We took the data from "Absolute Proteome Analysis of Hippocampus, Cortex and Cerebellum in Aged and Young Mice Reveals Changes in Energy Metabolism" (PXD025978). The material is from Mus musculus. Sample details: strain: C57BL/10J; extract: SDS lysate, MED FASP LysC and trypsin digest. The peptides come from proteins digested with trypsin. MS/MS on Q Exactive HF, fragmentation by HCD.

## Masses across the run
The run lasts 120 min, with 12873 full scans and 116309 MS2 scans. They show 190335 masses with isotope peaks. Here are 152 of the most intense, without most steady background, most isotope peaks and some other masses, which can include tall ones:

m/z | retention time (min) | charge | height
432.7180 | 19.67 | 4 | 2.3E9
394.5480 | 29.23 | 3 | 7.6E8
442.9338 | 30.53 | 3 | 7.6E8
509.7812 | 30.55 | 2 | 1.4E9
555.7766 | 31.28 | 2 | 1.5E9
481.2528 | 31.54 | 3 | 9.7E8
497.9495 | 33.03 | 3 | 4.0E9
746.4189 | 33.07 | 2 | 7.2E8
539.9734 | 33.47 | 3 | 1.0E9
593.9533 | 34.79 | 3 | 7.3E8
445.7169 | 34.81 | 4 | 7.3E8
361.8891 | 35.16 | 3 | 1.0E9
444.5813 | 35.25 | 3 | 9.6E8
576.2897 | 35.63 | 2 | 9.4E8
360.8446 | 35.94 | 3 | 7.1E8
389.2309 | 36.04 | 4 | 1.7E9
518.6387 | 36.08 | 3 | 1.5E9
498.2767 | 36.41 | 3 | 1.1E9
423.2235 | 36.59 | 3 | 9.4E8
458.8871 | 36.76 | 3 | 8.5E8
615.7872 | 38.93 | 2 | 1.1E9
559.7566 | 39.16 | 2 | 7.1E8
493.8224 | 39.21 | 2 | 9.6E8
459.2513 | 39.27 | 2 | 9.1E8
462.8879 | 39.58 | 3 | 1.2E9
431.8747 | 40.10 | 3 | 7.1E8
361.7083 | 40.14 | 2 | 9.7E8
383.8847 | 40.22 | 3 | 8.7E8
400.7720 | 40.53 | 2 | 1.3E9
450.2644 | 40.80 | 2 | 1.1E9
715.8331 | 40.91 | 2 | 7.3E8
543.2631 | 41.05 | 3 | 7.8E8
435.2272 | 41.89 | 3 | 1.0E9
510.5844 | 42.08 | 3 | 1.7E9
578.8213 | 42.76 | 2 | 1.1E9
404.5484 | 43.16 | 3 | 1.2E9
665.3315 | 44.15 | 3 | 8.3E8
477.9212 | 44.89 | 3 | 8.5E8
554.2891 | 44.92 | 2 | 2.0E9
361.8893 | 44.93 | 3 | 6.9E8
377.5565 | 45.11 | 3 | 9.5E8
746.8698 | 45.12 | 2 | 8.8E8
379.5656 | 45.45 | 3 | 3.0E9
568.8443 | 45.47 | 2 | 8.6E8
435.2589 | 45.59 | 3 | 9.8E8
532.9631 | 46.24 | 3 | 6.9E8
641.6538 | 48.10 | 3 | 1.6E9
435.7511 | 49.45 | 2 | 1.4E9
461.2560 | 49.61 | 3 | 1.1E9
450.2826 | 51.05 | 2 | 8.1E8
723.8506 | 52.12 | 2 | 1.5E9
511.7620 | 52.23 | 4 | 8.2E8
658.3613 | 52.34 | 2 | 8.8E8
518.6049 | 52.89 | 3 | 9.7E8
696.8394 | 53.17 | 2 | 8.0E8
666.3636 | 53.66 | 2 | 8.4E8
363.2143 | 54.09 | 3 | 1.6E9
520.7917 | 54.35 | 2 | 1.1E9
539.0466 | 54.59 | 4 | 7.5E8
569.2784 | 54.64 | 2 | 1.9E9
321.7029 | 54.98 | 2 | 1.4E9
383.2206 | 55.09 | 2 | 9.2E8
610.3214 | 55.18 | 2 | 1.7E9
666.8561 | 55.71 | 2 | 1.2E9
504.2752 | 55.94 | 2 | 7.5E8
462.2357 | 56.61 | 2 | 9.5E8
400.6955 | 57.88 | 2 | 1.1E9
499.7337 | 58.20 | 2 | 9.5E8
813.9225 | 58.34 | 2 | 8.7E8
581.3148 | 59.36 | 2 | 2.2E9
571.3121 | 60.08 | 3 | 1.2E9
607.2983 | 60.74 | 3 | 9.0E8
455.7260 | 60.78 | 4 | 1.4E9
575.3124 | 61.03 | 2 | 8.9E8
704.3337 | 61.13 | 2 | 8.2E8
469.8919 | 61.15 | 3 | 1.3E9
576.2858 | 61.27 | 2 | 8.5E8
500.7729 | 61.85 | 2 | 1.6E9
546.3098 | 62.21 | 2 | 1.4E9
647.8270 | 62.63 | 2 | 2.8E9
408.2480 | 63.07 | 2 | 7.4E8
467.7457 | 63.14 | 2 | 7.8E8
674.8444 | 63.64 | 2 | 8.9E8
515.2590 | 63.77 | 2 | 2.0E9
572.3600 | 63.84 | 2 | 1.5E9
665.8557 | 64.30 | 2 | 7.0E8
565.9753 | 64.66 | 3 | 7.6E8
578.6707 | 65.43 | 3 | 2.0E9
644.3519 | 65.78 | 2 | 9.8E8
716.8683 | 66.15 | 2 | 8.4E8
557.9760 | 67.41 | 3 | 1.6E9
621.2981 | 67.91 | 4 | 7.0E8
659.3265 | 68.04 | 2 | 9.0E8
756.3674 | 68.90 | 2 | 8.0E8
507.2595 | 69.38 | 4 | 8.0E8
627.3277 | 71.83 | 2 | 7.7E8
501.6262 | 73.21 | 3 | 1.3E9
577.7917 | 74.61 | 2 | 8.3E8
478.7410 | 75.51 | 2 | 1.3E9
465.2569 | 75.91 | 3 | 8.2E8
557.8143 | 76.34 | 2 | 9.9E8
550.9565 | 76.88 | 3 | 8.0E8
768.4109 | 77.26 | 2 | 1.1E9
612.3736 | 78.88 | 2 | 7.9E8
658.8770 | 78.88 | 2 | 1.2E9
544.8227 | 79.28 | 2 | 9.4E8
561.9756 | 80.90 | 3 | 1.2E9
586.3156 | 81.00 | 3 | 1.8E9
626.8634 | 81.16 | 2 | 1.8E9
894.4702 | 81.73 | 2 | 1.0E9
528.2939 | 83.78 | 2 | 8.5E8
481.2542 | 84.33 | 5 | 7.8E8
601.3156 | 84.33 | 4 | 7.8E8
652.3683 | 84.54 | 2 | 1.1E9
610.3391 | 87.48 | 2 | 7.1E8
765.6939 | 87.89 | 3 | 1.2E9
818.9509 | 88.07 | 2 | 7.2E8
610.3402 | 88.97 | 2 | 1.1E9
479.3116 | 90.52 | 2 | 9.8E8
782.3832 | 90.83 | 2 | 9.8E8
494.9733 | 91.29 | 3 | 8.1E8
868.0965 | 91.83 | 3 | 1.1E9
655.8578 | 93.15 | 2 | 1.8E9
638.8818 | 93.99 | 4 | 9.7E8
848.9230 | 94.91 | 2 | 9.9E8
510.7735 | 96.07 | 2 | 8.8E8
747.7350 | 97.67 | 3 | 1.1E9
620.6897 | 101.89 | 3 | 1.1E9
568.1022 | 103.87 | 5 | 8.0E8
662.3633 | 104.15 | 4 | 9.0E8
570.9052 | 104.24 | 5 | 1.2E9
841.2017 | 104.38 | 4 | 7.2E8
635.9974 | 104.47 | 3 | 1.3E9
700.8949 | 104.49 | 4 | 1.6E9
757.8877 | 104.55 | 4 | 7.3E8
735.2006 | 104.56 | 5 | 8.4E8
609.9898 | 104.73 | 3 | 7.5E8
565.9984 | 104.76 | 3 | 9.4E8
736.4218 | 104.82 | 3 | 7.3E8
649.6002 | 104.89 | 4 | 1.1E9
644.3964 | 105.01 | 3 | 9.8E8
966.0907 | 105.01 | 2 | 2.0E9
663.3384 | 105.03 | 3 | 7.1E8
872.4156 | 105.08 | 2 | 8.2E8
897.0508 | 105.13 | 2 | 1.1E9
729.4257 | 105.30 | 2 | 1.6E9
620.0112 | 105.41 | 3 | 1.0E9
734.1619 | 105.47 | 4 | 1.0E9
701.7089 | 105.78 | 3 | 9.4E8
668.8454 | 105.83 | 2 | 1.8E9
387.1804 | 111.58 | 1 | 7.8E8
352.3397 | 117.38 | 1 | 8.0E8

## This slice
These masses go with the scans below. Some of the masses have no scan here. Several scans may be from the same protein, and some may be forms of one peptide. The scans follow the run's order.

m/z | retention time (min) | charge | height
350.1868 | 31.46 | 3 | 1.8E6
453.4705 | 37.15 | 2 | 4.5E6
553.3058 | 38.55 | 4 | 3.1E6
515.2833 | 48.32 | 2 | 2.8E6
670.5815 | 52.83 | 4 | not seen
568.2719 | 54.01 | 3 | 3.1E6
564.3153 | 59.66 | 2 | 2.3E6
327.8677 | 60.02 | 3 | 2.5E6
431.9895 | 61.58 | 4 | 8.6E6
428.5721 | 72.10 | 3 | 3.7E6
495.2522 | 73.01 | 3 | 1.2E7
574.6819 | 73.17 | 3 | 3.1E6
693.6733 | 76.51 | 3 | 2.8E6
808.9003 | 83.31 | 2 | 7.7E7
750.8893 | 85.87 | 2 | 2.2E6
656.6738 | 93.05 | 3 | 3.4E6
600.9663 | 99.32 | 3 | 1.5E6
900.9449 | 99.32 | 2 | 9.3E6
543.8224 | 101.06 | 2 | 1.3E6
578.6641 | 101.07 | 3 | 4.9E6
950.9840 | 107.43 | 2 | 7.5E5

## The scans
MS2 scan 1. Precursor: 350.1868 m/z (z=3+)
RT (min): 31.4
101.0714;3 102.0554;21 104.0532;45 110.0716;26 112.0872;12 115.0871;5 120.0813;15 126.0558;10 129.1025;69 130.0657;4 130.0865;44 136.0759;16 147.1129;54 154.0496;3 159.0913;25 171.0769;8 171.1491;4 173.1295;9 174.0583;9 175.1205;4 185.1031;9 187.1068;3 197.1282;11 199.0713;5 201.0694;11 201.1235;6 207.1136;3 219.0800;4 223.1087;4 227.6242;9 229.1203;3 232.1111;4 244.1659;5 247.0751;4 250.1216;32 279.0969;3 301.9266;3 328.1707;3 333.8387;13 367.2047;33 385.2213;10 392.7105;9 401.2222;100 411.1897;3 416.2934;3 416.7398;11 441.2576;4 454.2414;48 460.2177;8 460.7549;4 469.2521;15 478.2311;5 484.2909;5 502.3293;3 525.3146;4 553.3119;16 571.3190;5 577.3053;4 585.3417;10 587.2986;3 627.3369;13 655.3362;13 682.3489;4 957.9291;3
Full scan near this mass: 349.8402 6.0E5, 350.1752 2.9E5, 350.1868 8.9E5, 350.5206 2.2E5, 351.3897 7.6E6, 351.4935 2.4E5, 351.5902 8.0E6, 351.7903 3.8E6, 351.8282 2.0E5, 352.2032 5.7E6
Matched peaks: y1 +K = 147.1129 | y2 +C = 250.1216 | y4 +EV = 478.2311 | y5 +V = 577.3053 | y6(2+) +R = 367.2047 | y7(2+) +V = 416.7398 | b5 = 571.3190 | y1-H2O = 129.1025 | y1-NH3 = 130.0865 | y2-H2O = 232.1111 | y4-H2O = 460.2177 | b2-H2O = 199.0713 | b4-H2O = 454.2414 | b4-H2O(2+) = 227.6242 | b5-H2O = 553.3119 | b6-H2O = 682.3489 | a1 = 102.0554 | int(RVE) = 385.2213 | int(VRVE) = 484.2909 | immonium R-NH3 = 112.0872
Candidates:
#1 ESVRVEVCK - confident, 99%
Source protein: VPS35 endosomal protein-sorting factor-like (Vps35l, Q8BWQ6)

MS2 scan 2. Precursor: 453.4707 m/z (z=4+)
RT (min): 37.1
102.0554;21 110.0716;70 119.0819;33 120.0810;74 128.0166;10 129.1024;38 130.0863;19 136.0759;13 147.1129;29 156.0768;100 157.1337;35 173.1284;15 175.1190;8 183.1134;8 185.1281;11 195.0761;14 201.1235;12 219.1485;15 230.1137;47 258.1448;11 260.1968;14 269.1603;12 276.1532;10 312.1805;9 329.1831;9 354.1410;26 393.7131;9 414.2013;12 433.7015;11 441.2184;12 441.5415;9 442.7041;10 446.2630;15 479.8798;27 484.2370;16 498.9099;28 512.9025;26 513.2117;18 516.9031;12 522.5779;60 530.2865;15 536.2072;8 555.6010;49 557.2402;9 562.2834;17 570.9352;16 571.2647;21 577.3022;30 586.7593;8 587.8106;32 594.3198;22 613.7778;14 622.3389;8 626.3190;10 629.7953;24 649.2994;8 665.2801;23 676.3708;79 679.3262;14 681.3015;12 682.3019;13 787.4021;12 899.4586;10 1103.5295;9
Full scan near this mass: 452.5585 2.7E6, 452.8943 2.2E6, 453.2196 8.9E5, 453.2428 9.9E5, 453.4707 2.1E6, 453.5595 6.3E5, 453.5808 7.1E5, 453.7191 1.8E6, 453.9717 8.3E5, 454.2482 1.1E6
Matched peaks: nothing assigned
Candidates: no peptide assigned

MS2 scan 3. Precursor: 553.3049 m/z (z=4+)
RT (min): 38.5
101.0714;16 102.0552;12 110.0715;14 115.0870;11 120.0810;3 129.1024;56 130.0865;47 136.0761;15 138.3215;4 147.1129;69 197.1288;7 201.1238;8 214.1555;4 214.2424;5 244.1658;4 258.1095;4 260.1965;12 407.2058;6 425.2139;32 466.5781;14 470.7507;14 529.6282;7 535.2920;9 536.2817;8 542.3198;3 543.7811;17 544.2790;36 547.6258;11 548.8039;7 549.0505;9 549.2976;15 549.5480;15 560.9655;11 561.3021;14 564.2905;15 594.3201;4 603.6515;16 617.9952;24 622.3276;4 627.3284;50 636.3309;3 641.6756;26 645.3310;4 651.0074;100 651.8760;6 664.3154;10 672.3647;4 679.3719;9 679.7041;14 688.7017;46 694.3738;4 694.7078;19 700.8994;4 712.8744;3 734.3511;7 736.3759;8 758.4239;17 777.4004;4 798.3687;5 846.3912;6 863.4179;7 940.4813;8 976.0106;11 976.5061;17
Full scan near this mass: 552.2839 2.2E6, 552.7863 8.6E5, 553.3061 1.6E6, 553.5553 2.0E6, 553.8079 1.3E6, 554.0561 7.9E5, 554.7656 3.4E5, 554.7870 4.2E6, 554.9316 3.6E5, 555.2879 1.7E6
Matched peaks: y1 +K = 147.1129 | y2 +L = 260.1965 | y10(2+) = 542.3198 | y12(2+) +ME = 672.3647 | y13(2+) +Q = 736.3759 | b9(2+) = 564.2905 | b11(3+) +NR = 466.5781 | b14(3+) +PSV = 560.9655 | b15(3+) +Q = 603.6515 | b16(2+) +A = 940.4813 | b16(3+) = 627.3284 | b17(2+) +A = 976.0106 | b17(3+) = 651.0074 | b18(3+) +L = 688.7017 | y1-H2O = 129.1024 | y1-NH3 = 130.0865 | p-H2O(4+) = 548.8039 | p-NH3(4+) = 549.0505 | immonium Q = 101.0714 | immonium E = 102.0552 | p-NH3(4+)+i = 549.2976 | p-NH3(4+)+2i = 549.5480 | b14(3+)+i = 561.3021 | b17(2+)+i = 976.5061
Candidates:
#1 NRRLAQQMENRPSVQAALK - confident, 99%
Source protein: Chromatin target of PRMT1 protein (Chtop, Q9CY57)

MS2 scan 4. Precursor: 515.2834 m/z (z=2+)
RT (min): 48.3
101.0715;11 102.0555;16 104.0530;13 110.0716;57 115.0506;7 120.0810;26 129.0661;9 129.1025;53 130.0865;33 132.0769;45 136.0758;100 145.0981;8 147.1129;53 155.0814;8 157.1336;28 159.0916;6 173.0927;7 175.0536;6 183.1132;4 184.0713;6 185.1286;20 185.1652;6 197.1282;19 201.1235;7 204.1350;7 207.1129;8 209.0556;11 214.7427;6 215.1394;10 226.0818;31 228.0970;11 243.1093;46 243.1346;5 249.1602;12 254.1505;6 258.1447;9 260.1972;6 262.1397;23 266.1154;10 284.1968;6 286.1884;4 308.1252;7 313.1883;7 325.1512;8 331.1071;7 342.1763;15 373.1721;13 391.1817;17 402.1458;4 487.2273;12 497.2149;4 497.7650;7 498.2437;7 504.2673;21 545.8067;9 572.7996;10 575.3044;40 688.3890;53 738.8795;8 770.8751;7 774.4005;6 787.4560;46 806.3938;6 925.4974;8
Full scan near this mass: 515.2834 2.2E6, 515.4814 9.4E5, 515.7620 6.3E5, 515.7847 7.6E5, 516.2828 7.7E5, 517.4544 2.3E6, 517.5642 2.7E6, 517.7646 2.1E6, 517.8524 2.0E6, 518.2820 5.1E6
Matched peaks: y1 +K = 147.1129 | y2 +D = 262.1397 | y3 +E = 391.1817 | y4 +L = 504.2673 | y5 +A = 575.3044 | y6 +L = 688.3890 | y7 +V = 787.4560 | b2 +NQ = 243.1093 | b3 +V = 342.1763 | y1-H2O = 129.1025 | y1-NH3 = 130.0865 | y3-H2O = 373.1721 | b2-NH3 = 226.0818 | b3-NH3 = 325.1512 | int(VLA) = 284.1968 | immonium Q = 101.0715 | immonium E = 102.0555
Candidates:
#1 NQVLALEDK - confident, 99%
Source protein: KN motif and ankyrin repeat domain-containing protein 4 (Kank4, Q6P9J5)

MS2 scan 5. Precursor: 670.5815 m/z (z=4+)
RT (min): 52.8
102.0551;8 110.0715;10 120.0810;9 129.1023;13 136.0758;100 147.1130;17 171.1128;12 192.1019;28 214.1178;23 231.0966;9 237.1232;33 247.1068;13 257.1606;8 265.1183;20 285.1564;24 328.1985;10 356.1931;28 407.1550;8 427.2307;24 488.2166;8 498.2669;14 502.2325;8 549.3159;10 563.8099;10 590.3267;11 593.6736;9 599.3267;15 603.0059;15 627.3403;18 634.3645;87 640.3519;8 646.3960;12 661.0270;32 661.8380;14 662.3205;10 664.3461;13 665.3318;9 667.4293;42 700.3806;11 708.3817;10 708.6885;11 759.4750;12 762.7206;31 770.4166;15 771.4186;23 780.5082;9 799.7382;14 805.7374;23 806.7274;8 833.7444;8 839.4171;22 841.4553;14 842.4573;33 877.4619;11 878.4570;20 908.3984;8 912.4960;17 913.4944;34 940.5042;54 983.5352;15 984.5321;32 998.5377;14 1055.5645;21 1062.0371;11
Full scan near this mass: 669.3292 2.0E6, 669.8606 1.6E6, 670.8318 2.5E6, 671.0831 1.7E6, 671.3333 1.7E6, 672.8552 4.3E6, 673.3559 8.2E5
Matched peaks: y1 +K = 147.1130 | y5 = 646.3960 | y6 +I = 759.4750 | y16(2+) = 940.5042 | y16(3+) = 627.3403 | y18(2+) +NE = 1062.0371 | y19(3+) +Y = 762.7206 | y20(3+) +E = 805.7374 | y21(3+) +T = 839.4171 | b2 +YT = 265.1183 | y1-H2O = 129.1023 | b2-H2O = 247.1068 | a2 = 237.1232 | int(EYN) = 407.1550 | immonium E = 102.0551 | immonium H = 110.0715 | immonium Y = 136.0758
Candidates:
#1 YTEYNEPHESRTNADIIETLRK - fairly confident, 90%
Source protein: Myocyte-specific enhancer factor 2D (Mef2d, Q63943)

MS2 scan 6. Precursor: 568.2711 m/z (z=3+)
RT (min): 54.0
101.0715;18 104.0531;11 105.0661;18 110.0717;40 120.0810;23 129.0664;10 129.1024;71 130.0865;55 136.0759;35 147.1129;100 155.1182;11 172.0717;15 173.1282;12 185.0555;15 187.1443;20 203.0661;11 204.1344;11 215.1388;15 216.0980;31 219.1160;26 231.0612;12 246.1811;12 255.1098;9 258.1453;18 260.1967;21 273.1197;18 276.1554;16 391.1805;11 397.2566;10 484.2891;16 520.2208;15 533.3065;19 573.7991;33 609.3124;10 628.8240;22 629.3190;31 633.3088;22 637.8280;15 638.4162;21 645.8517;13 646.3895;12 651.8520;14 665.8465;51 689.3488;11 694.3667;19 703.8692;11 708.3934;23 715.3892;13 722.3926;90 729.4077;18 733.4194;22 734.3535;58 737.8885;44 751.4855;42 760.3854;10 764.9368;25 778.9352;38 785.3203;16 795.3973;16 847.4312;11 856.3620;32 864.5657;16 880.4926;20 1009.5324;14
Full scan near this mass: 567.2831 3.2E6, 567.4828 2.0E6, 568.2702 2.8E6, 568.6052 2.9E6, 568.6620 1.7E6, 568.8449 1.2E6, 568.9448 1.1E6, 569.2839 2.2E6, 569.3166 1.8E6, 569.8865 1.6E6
Matched peaks: y1 +K = 147.1129 | y2 +E = 276.1554 | y3 +D = 391.1805 | y4 +E = 520.2208 | y5 +L = 633.3088 | y6 +T = 734.3535 | y7 +L = 847.4312 | b7 = 785.3203 | b8 +A = 856.3620 | y1-H2O = 129.1024 | y1-NH3 = 130.0865 | y2-H2O = 258.1453 | immonium M = 104.0531 | immonium H = 110.0717
Candidates:
#1 TMHDSVNALTLEDEK - confident, 99%
Source protein: VPS35 endosomal protein-sorting factor-like (Vps35l, Q8BWQ6)

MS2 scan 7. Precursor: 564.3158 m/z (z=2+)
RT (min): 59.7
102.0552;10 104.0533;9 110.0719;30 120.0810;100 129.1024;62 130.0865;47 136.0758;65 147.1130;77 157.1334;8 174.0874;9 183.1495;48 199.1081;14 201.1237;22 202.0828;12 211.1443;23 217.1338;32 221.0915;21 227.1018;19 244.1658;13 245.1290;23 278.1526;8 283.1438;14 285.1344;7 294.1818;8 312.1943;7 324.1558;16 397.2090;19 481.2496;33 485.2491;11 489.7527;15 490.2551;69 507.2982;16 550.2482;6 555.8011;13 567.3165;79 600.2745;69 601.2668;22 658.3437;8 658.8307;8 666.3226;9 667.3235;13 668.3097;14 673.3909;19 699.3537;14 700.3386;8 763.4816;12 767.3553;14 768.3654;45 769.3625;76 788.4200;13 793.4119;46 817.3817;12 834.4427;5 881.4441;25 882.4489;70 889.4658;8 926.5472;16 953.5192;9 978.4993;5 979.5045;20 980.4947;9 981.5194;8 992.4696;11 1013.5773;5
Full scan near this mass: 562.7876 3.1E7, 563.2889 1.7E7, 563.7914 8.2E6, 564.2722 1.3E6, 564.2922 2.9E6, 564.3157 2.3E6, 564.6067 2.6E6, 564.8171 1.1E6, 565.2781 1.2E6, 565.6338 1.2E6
Matched peaks: y1 +K = 147.1130 | y2 +F = 294.1818 | y6 = 763.4816 | y7 +Y = 926.5472 | y8 +S = 1013.5773 | y8(2+) = 507.2982 | b2 +NS = 202.0828 | b7 = 834.4427 | b8 +F = 981.5194 | y1-H2O = 129.1024 | y1-NH3 = 130.0865 | a2 = 174.0874 | a8 = 953.5192 | p-NH3(2+) = 555.8011 | immonium F = 120.0810 | immonium Y = 136.0758
Candidates:
#1 NSYIRLSFK - confident, 99%
Source protein: Vacuolar protein-sorting-associated protein 36 (Vps36, Q91XD6)

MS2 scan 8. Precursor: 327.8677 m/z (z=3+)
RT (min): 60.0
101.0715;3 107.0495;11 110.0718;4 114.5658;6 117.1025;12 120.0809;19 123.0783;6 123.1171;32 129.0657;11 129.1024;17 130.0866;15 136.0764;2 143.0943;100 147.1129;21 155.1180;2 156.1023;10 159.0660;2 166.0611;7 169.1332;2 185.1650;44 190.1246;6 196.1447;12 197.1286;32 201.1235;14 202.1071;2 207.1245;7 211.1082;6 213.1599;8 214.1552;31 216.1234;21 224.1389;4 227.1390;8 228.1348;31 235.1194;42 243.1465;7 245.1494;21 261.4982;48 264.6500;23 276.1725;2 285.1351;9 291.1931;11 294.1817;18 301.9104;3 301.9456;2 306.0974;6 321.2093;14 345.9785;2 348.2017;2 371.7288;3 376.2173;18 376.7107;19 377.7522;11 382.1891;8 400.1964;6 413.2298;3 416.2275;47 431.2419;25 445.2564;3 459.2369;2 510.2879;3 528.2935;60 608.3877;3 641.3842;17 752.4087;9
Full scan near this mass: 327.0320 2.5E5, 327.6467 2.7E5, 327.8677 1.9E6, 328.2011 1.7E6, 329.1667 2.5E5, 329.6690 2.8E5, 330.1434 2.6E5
Matched peaks: y1 +K = 147.1129 | y2 +F = 294.1817 | y3 +H = 431.2419 | y3(2+) = 216.1234 | y4 +P = 528.2935 | y4(2+) = 264.6500 | y5 +I = 641.3842 | b2 +LV = 213.1599 | y1-H2O = 129.1024 | y1-NH3 = 130.0866 | y2-H2O = 276.1725 | y3-H2O = 413.2298 | y6-NH3 = 752.4087 | y6-NH3(2+) = 376.7107 | a2 = 185.1650 | int(IPH) = 348.2017 | int(PHF) = 382.1891 | immonium Q = 101.0715 | immonium H = 110.0718 | immonium F = 120.0809
Candidates:
#1 LVQIPHFK - confident, 99%
Source protein: Zinc finger protein ZPR1 (Zpr1, Q62384)

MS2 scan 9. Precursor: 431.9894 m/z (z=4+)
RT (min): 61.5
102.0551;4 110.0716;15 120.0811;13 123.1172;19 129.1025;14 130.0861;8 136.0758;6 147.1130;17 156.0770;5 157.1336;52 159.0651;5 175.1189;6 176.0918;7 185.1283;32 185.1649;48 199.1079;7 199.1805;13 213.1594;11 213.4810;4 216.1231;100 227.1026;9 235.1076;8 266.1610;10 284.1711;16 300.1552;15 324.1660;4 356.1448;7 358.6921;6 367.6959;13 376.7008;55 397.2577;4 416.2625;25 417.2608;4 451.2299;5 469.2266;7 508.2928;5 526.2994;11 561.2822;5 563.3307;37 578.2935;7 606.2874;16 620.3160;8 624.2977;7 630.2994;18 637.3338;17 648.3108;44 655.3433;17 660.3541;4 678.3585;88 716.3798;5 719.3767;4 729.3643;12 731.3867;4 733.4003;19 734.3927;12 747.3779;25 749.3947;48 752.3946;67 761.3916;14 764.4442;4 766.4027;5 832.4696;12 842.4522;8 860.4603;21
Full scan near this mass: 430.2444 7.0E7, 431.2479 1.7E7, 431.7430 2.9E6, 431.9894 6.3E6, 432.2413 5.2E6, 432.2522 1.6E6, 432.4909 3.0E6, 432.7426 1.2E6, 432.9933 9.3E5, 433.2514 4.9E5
Matched peaks: y1 +K = 147.1130 | y2 +H = 284.1711 | y3 +L = 397.2577 | y4 +E = 526.2994 | y5 +E = 655.3433 | y6 +P = 752.3946 | y6(2+) = 376.7008 | b2 +LV = 213.1594 | b8 = 860.4603 | y1-H2O = 129.1025 | y1-NH3 = 130.0861 | y2-H2O = 266.1610 | y4-H2O = 508.2928 | y5-H2O = 637.3338 | y6-H2O = 734.3927 | y6-H2O(2+) = 367.6959 | b8-H2O = 842.4522 | a2 = 185.1649 | a8 = 832.4696 | int(PEE) = 356.1448 | int(IPEE) = 469.2266 | int(PEELH) = 606.2874 | immonium E = 102.0551 | immonium H = 110.0716 | immonium F = 120.0811
Candidates:
#1 LVFREAGSIPEELHK - confident, 99%
Source protein: Alpha-ketoglutarate-dependent dioxygenase FTO (Fto, Q8BGW1)

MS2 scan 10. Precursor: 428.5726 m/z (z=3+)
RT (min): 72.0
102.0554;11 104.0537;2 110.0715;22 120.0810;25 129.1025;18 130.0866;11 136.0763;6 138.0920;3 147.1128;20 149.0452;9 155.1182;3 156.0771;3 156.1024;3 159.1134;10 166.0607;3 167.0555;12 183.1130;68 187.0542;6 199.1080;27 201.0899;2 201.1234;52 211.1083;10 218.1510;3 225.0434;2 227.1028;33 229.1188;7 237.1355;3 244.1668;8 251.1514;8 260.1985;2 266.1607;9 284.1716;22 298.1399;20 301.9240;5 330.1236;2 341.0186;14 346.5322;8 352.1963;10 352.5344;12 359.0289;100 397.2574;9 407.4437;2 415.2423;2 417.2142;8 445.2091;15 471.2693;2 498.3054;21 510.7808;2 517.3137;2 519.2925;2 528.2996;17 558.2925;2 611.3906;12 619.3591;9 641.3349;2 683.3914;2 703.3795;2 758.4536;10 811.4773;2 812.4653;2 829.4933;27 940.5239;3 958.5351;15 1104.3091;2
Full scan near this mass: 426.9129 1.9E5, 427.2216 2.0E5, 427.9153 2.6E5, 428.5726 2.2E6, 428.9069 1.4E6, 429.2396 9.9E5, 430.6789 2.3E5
Matched peaks: y1 +K = 147.1128 | y2 +H = 284.1716 | y3 +L = 397.2574 | y4 +T = 498.3054 | y5 +L = 611.3906 | y6 +F = 758.4536 | y7 +A = 829.4933 | y7(2+) = 415.2423 | y8 +E = 958.5351 | y9(2+) +P = 528.2996 | y9(3+) = 352.5344 | b2 +EV = 229.1188 | y1-H2O = 129.1025 | y1-NH3 = 130.0866 | y2-H2O = 266.1607 | y7-H2O = 811.4773 | y7-NH3 = 812.4653 | y8-H2O = 940.5239 | y9-H2O(2+) = 519.2925 | b2-H2O = 211.1083 | a1 = 102.0554 | a2 = 201.1234 | int(PEA) = 298.1399 | int(TLH) = 352.1963 | int(PEAF) = 445.2091 | int(PEAFL) = 558.2925 | immonium H = 110.0715 | immonium F = 120.0810
Candidates:
#1 EVPEAFLTLHK - confident, 99%
Source protein: Alpha-ketoglutarate-dependent dioxygenase FTO (Fto, Q8BGW1)

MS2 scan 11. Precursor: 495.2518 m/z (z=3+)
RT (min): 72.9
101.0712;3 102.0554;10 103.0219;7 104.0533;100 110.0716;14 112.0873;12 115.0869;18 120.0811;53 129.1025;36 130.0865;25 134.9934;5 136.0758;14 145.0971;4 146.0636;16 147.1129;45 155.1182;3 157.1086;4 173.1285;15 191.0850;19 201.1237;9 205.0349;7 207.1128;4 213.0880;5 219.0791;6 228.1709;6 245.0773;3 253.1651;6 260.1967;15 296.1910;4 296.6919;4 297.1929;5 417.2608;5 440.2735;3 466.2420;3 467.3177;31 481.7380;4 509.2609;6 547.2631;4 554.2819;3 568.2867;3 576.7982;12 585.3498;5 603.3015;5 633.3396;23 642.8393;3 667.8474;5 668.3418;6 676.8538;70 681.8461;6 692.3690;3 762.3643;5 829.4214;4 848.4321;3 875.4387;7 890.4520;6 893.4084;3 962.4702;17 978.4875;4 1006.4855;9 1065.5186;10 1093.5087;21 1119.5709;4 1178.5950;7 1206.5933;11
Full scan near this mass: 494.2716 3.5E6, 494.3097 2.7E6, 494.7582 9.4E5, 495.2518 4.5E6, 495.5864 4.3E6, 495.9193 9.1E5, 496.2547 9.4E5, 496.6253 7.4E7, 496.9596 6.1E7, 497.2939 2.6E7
Matched peaks: y1 +K = 147.1129 | y2 +L = 260.1967 | y9(2+) = 576.7982 | y10(2+) +L = 633.3396 | y11(2+) +S = 676.8538 | b2 +MS = 219.0791 | b9 = 1093.5087 | b9(2+) = 547.2631 | y1-H2O = 129.1025 | y1-NH3 = 130.0865 | y9-NH3(2+) = 568.2867 | y11-H2O(2+) = 667.8474 | y11-NH3(2+) = 668.3418 | a2 = 191.0850 | a9 = 1065.5186 | int(SL-CO) = 173.1285 | int(SL) = 201.1237 | immonium E = 102.0554 | immonium M = 104.0533 | immonium R-NH3 = 112.0873 | immonium F = 120.0811
Candidates:
#1 MSLNERFTNMLK - confident, 99%
Source protein: Chromatin target of PRMT1 protein (Chtop, Q9CY57)

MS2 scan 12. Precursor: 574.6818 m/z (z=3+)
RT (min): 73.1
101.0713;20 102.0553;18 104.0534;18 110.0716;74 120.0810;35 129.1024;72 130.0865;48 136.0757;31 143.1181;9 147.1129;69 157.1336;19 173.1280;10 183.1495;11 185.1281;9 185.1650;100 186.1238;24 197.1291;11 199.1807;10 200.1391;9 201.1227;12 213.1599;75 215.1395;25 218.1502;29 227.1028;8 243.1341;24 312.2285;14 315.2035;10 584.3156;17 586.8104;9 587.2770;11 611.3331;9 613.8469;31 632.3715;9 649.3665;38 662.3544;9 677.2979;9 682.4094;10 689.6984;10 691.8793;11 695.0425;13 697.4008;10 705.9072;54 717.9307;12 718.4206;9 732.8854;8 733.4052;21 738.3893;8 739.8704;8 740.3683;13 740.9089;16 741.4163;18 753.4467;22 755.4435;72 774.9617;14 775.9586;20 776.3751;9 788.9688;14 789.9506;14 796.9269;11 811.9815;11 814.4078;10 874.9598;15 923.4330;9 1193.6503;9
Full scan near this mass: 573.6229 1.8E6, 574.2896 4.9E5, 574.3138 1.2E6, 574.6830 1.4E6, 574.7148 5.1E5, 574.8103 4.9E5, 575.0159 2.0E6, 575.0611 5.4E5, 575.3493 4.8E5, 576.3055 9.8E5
Matched peaks: y1 +K = 147.1129 | y2 +A = 218.1502 | y11(2+) = 613.8469 | y12(2+) +A = 649.3665 | y13(2+) +L = 705.9072 | y14(2+) +V = 755.4435 | y15(2+) +L = 811.9815 | b2 +VL = 213.1599 | b3 +V = 312.2285 | y1-H2O = 129.1024 | y1-NH3 = 130.0865 | y2-H2O = 200.1391 | y2-NH3 = 201.1227 | y13-NH3(2+) = 697.4008 | a2 = 185.1650 | int(LA-CO) = 157.1336 | int(LA) = 185.1281 | int(EL-CO) = 215.1395 | int(EL) = 243.1341 | immonium Q = 101.0713 | immonium E = 102.0553
Candidates:
#1 VLVLAPTRELANQVAK - fairly confident, 90%
Source protein: ATP-dependent RNA helicase DDX50 (Ddx50, Q99MJ9)

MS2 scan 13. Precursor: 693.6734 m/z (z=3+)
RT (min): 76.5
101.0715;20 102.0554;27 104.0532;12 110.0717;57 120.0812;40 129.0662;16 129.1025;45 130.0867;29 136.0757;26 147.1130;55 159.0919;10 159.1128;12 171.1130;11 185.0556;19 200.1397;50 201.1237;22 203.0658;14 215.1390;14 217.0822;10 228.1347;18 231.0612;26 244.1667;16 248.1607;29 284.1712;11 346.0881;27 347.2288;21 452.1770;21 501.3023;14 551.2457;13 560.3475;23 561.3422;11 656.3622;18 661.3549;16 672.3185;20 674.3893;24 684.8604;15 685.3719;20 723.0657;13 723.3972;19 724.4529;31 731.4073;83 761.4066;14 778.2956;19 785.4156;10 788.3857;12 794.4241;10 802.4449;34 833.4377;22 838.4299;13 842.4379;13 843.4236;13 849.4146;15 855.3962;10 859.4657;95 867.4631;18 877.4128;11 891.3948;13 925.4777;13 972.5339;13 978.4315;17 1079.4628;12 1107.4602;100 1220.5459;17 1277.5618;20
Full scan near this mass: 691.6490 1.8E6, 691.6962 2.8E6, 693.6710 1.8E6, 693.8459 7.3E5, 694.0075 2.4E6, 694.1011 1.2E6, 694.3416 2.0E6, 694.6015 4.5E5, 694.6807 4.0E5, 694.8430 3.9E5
Matched peaks: y1 +K = 147.1130 | y2 +T = 248.1607 | y3 +V = 347.2288 | y6 +GGV = 560.3475 | y7 +N = 674.3893 | y8 +G = 731.4073 | y9 +A = 802.4449 | y10 +G = 859.4657 | y17(2+) = 867.4631 | b2 +DD = 231.0612 | b3 +D = 346.0881 | b6 +FER = 778.2956 | b7 +I = 891.3948 | b9 +SE = 1107.4602 | b10 +L = 1220.5459 | b11 +G = 1277.5618 | y1-H2O = 129.1025 | y1-NH3 = 130.0867 | y4-NH3(2+) = 215.1390 | y9-NH3 = 785.4156 | y10-NH3 = 842.4379 | a2 = 203.0658 | a9 = 1079.4628 | int(GA-CO) = 101.0715 | int(GA) = 129.0662 | int(LG) = 171.1130 | int(IS) = 201.1237 | int(SE) = 217.0822 | immonium E = 102.0554 | immonium F = 120.0812
Candidates:
#1 DDDFERISELGAGNGGVVTK - confident, 99%
Source protein: Dual specificity mitogen-activated protein kinase kinase 2 (Map2k2, Q63932)

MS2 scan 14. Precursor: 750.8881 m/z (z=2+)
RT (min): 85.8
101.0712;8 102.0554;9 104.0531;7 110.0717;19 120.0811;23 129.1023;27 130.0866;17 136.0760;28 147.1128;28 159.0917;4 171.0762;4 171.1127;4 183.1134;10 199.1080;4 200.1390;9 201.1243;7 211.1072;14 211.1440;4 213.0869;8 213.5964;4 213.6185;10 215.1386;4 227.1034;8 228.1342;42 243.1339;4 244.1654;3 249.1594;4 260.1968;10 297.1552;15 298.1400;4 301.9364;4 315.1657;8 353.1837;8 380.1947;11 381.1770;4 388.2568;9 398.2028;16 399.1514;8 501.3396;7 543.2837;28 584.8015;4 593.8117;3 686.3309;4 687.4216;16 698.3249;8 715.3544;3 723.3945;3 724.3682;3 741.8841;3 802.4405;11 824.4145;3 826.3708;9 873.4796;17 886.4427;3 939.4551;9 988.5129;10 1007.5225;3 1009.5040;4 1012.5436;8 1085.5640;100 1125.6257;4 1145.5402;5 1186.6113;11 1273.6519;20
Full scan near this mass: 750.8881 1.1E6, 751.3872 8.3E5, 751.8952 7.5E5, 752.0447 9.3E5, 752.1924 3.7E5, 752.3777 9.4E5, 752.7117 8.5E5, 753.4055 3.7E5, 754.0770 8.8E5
Matched peaks: y1 +K = 147.1128 | y2 +L = 260.1968 | y3 +Q = 388.2568 | y4 +L = 501.3396 | y5 +W = 687.4216 | y6 +D = 802.4405 | y7 +A = 873.4796 | y8 +D = 988.5129 | y9 +P = 1085.5640 | y9(2+) = 543.2837 | y10 +T = 1186.6113 | y10(2+) = 593.8117 | y11 +S = 1273.6519 | b2 +LN = 228.1342 | b3 +S = 315.1657 | y1-H2O = 129.1023 | y1-NH3 = 130.0866 | y10-H2O(2+) = 584.8015 | b2-NH3 = 211.1072 | b3-H2O = 297.1552 | b3-NH3 = 298.1400 | b4-H2O = 398.2028 | a2 = 200.1390 | p-H2O(2+) = 741.8841 | int(TP-CO) = 171.1127 | int(TP) = 199.1080 | int(PD) = 213.0869 | int(PDAD) = 399.1514 | immonium Q = 101.0712 | immonium W = 159.0917
Candidates:
#1 LNSTPDADWLQLK - confident, 99%
Source protein: Zinc transporter ZIP10 (Slc39a10, Q6P5F6)

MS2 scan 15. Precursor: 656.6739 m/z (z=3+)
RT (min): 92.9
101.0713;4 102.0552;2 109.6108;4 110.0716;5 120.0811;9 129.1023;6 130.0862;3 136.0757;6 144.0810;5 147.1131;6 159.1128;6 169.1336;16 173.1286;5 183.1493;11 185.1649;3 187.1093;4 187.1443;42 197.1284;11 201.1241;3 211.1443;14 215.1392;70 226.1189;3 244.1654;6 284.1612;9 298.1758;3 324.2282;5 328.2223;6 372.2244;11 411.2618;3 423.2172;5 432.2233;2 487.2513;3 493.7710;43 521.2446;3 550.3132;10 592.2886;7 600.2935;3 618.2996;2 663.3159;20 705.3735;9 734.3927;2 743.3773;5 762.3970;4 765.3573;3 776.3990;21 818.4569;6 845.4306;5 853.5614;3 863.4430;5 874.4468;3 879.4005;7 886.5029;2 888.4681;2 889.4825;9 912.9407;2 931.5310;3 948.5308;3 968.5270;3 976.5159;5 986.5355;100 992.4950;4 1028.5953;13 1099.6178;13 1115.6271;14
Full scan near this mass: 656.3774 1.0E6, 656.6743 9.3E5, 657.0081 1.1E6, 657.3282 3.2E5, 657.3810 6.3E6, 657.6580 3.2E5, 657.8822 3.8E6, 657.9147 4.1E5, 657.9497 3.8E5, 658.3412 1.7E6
Matched peaks: y1 +K = 147.1131 | y3 +PQ = 372.2244 | y4 +D = 487.2513 | y5 +M = 618.2996 | y6 +F = 765.3573 | y7 +N = 879.4005 | y8 +L = 992.4950 | b6 = 663.3159 | b7 +V = 762.3970 | b8 +T = 863.4430 | b8(2+) = 432.2233 | b9 +L = 976.5159 | y1-H2O = 129.1023 | y1-NH3 = 130.0862 | b8-H2O = 845.4306 | b8-H2O(2+) = 423.2172 | a7 = 734.3927 | a9 = 948.5308 | immonium Q = 101.0713 | immonium F = 120.0811 | immonium Y = 136.0757
Candidates:
#1 SRAAYNVTLLNFMDPQK - confident, 99%
Source protein: Alpha-ketoglutarate-dependent dioxygenase FTO (Fto, Q8BGW1)
Looks chimeric with: TIIPLISQCTPK, charge 2, m/z 657.38; its peaks: b2 = 215.1392 | y2 = 244.1654 | b3 = 328.2223 | y7 = 776.3990 | y8 = 889.4825 | y9 = 986.5355 | y10 = 1099.6178

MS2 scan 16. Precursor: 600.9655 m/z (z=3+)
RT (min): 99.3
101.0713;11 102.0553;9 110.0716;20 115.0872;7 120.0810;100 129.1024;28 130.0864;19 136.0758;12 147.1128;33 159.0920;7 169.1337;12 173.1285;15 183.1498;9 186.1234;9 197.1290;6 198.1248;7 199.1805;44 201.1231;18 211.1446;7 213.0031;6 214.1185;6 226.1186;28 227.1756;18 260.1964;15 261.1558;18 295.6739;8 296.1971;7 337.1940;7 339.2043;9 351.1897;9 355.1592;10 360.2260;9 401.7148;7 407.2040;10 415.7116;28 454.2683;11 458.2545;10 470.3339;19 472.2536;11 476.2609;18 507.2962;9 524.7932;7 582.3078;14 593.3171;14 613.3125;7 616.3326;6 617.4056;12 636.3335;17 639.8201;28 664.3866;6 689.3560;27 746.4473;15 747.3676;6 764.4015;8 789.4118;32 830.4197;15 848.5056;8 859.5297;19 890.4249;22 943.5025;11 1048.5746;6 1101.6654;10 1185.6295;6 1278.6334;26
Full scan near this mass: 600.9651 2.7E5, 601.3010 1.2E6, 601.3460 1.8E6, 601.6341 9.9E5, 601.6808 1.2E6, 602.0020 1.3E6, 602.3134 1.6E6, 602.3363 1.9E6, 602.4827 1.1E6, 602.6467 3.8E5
Matched peaks: y1 +K = 147.1128 | y2 +N = 261.1558 | y3 +V = 360.2260 | y4 +F = 507.2962 | y5 +E = 636.3335 | y6 +Q = 764.4015 | b2 +LP = 211.1446 | b5 +SGV = 454.2683 | b9 = 890.4249 | y1-H2O = 129.1024 | y1-NH3 = 130.0864 | y6-NH3 = 747.3676 | a2 = 183.1498 | immonium Q = 101.0713 | immonium E = 102.0553 | immonium F = 120.0810
Candidates:
#1 LPSGVFSSDFQEFVNK - confident, 99%
Source protein: Dual specificity mitogen-activated protein kinase kinase 2 (Map2k2, Q63932)

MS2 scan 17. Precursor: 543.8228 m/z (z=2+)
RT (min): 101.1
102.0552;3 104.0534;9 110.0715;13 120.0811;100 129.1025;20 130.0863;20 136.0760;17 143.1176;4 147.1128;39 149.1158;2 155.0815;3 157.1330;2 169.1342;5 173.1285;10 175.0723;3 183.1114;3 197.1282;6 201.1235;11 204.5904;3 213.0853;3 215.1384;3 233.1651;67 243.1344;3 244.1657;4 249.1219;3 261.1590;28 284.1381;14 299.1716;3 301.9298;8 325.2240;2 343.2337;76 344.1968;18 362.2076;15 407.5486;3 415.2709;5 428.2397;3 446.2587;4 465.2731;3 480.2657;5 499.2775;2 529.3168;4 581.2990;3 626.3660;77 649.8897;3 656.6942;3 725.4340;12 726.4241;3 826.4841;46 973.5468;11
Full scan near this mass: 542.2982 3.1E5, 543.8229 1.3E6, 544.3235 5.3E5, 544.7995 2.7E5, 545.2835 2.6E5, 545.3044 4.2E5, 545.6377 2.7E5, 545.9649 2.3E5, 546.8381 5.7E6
Matched peaks: y1 +K = 147.1128 | y3 +PV = 343.2337 | y4 +W = 529.3168 | y5 +P = 626.3660 | y6 +V = 725.4340 | y7 +T = 826.4841 | y8 +F = 973.5468 | b2 +LF = 261.1590 | b3 +T = 362.2076 | y1-H2O = 129.1025 | y1-NH3 = 130.0863 | y3-H2O = 325.2240 | b3-H2O = 344.1968 | a2 = 233.1651 | int(VP-CO) = 169.1342 | int(TV-CO) = 173.1285 | int(TV-H2O) = 183.1114 | int(VP) = 197.1282 | int(TV) = 201.1235 | int(FT) = 249.1219 | int(PW) = 284.1381 | immonium F = 120.0811
Candidates:
#1 LFTVPWPVK - confident, 99%
Source protein: Alpha-ketoglutarate-dependent dioxygenase FTO (Fto, Q8BGW1)

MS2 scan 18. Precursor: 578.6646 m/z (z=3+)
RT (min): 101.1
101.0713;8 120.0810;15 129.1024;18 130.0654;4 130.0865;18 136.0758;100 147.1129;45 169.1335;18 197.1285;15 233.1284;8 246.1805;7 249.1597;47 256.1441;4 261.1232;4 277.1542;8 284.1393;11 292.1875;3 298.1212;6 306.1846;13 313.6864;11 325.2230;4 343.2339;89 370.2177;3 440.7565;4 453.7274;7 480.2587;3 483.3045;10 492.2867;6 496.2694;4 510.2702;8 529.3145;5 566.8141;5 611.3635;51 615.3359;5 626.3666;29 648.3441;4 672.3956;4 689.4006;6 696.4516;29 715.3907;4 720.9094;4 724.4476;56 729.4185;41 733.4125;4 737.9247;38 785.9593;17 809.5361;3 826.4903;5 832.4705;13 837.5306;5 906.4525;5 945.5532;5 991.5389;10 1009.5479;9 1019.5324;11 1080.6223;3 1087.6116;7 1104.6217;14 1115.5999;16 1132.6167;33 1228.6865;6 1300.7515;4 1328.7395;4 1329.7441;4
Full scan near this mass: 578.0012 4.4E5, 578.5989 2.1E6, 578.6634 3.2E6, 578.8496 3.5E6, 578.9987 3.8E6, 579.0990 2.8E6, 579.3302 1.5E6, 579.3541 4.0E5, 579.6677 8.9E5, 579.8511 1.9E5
Against scan 17, this peptide measures about 647.34 Da heavier. Shared peaks include that scan's y1, y3, y4, y5 and y7. Moved by the same mass: that scan's b3 to 1009.5479 (b8 here).
Matched peaks: y1 +K = 147.1129 | y2 +V = 246.1805 | y3 +P = 343.2339 | y4 +W = 529.3145 | y5 +P = 626.3666 | y5(2+) = 313.6864 | y7 +TV = 826.4903 | y11(2+) = 672.3956 | y12(2+) +N = 729.4185 | y13(2+) +L = 785.9593 | b2 +YL = 277.1542 | b5 +NTR = 648.3441 | b8 +LFT = 1009.5479 | y1-H2O = 129.1024 | y1-NH3 = 130.0865 | y3-H2O = 325.2230 | y12-NH3(2+) = 720.9094 | b8-H2O = 991.5389 | b8-H2O(2+) = 496.2694 | a2 = 249.1597 | int(VP-CO) = 169.1335 | int(VP) = 197.1285 | int(PW-CO) = 256.1441 | int(PW) = 284.1393 | int(VPWP) = 480.2587 | immonium F = 120.0810 | immonium Y = 136.0758
Candidates:
#1 YLNTRLFTVPWPVK - confident, 99%
Source protein: Alpha-ketoglutarate-dependent dioxygenase FTO (Fto, Q8BGW1)
Looks chimeric with: NRVLQIIPYEFNRVIIPVK, charge 4, m/z 578.60; its peaks: b3 = 370.2177 | b4 = 483.3045 | b5 = 611.3635 | b6 = 724.4476 | b7 = 837.5306

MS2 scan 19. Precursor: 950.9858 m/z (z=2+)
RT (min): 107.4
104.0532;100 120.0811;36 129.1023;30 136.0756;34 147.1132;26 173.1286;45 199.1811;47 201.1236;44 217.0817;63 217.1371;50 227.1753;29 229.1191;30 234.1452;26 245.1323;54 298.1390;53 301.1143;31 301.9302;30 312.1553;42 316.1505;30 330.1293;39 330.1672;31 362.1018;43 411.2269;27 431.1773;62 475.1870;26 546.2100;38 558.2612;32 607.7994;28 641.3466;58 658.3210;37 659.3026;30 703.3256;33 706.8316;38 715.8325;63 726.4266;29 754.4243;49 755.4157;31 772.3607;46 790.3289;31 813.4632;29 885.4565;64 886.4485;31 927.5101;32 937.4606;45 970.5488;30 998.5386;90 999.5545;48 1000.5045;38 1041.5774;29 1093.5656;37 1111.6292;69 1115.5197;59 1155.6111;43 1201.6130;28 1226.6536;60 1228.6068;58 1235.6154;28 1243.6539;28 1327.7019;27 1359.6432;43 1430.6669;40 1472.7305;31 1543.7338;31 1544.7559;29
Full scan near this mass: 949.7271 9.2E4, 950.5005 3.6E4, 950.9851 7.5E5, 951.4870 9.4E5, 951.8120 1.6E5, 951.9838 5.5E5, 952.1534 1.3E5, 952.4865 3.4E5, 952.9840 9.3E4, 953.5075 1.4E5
Matched peaks: nothing assigned
Candidates: unassigned

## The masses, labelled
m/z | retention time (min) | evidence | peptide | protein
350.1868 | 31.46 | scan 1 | ESVRVEVCK | Vps35l
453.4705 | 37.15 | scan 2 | unassigned | -
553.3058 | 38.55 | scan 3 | NRRLAQQMENRPSVQAALK | Chtop
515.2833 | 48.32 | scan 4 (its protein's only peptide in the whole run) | NQVLALEDK | Kank4 (rests on one peptide)
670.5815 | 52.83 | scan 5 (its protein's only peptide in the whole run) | YTEYNEPHESRTNADIIETLRK | Mef2d (rests on one peptide)
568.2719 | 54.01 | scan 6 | TMHDSVNALTLEDEK | Vps35l
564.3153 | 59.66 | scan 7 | NSYIRLSFK | Vps36
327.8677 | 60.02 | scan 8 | LVQIPHFK | Zpr1
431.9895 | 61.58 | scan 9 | LVFREAGSIPEELHK | Fto
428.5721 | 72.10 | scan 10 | EVPEAFLTLHK | Fto
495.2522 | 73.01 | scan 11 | MSLNERFTNMLK | Chtop
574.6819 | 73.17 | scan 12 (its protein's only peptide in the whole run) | VLVLAPTRELANQVAK | Ddx50 (rests on one peptide)
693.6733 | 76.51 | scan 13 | DDDFERISELGAGNGGVVTK | Map2k2
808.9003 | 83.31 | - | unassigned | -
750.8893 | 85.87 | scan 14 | LNSTPDADWLQLK | Slc39a10
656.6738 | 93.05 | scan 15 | SRAAYNVTLLNFMDPQK | Fto
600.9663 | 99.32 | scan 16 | LPSGVFSSDFQEFVNK | Map2k2
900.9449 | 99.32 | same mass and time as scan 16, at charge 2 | LPSGVFSSDFQEFVNK | Map2k2
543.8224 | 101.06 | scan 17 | LFTVPWPVK | Fto
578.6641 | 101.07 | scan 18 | YLNTRLFTVPWPVK | Fto
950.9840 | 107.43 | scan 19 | unassigned | -

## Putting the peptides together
- Scans 1 and 6: 2 peptides of VPS35 endosomal protein-sorting factor-like (Vps35l, Q8BWQ6). These scans cover residues 579-587 and 616-630 of its 963 residues.
- Scans 3 and 11: 2 peptides of Chromatin target of PRMT1 protein (Chtop, Q9CY57). These scans cover residues 17-28 and 52-70 of its 249 residues.
- Scans 9, 10, 15, 17 and 18: 5 peptides of Alpha-ketoglutarate-dependent dioxygenase FTO (Fto, Q8BGW1). These scans cover residues 49-74, 108-121 and 192-208 of its 502 residues.
- Scans 13 and 16: 2 peptides of Dual specificity mitogen-activated protein kinase kinase 2 (Map2k2, Q63932). These scans cover residues 69-88 and 334-349 of its 401 residues.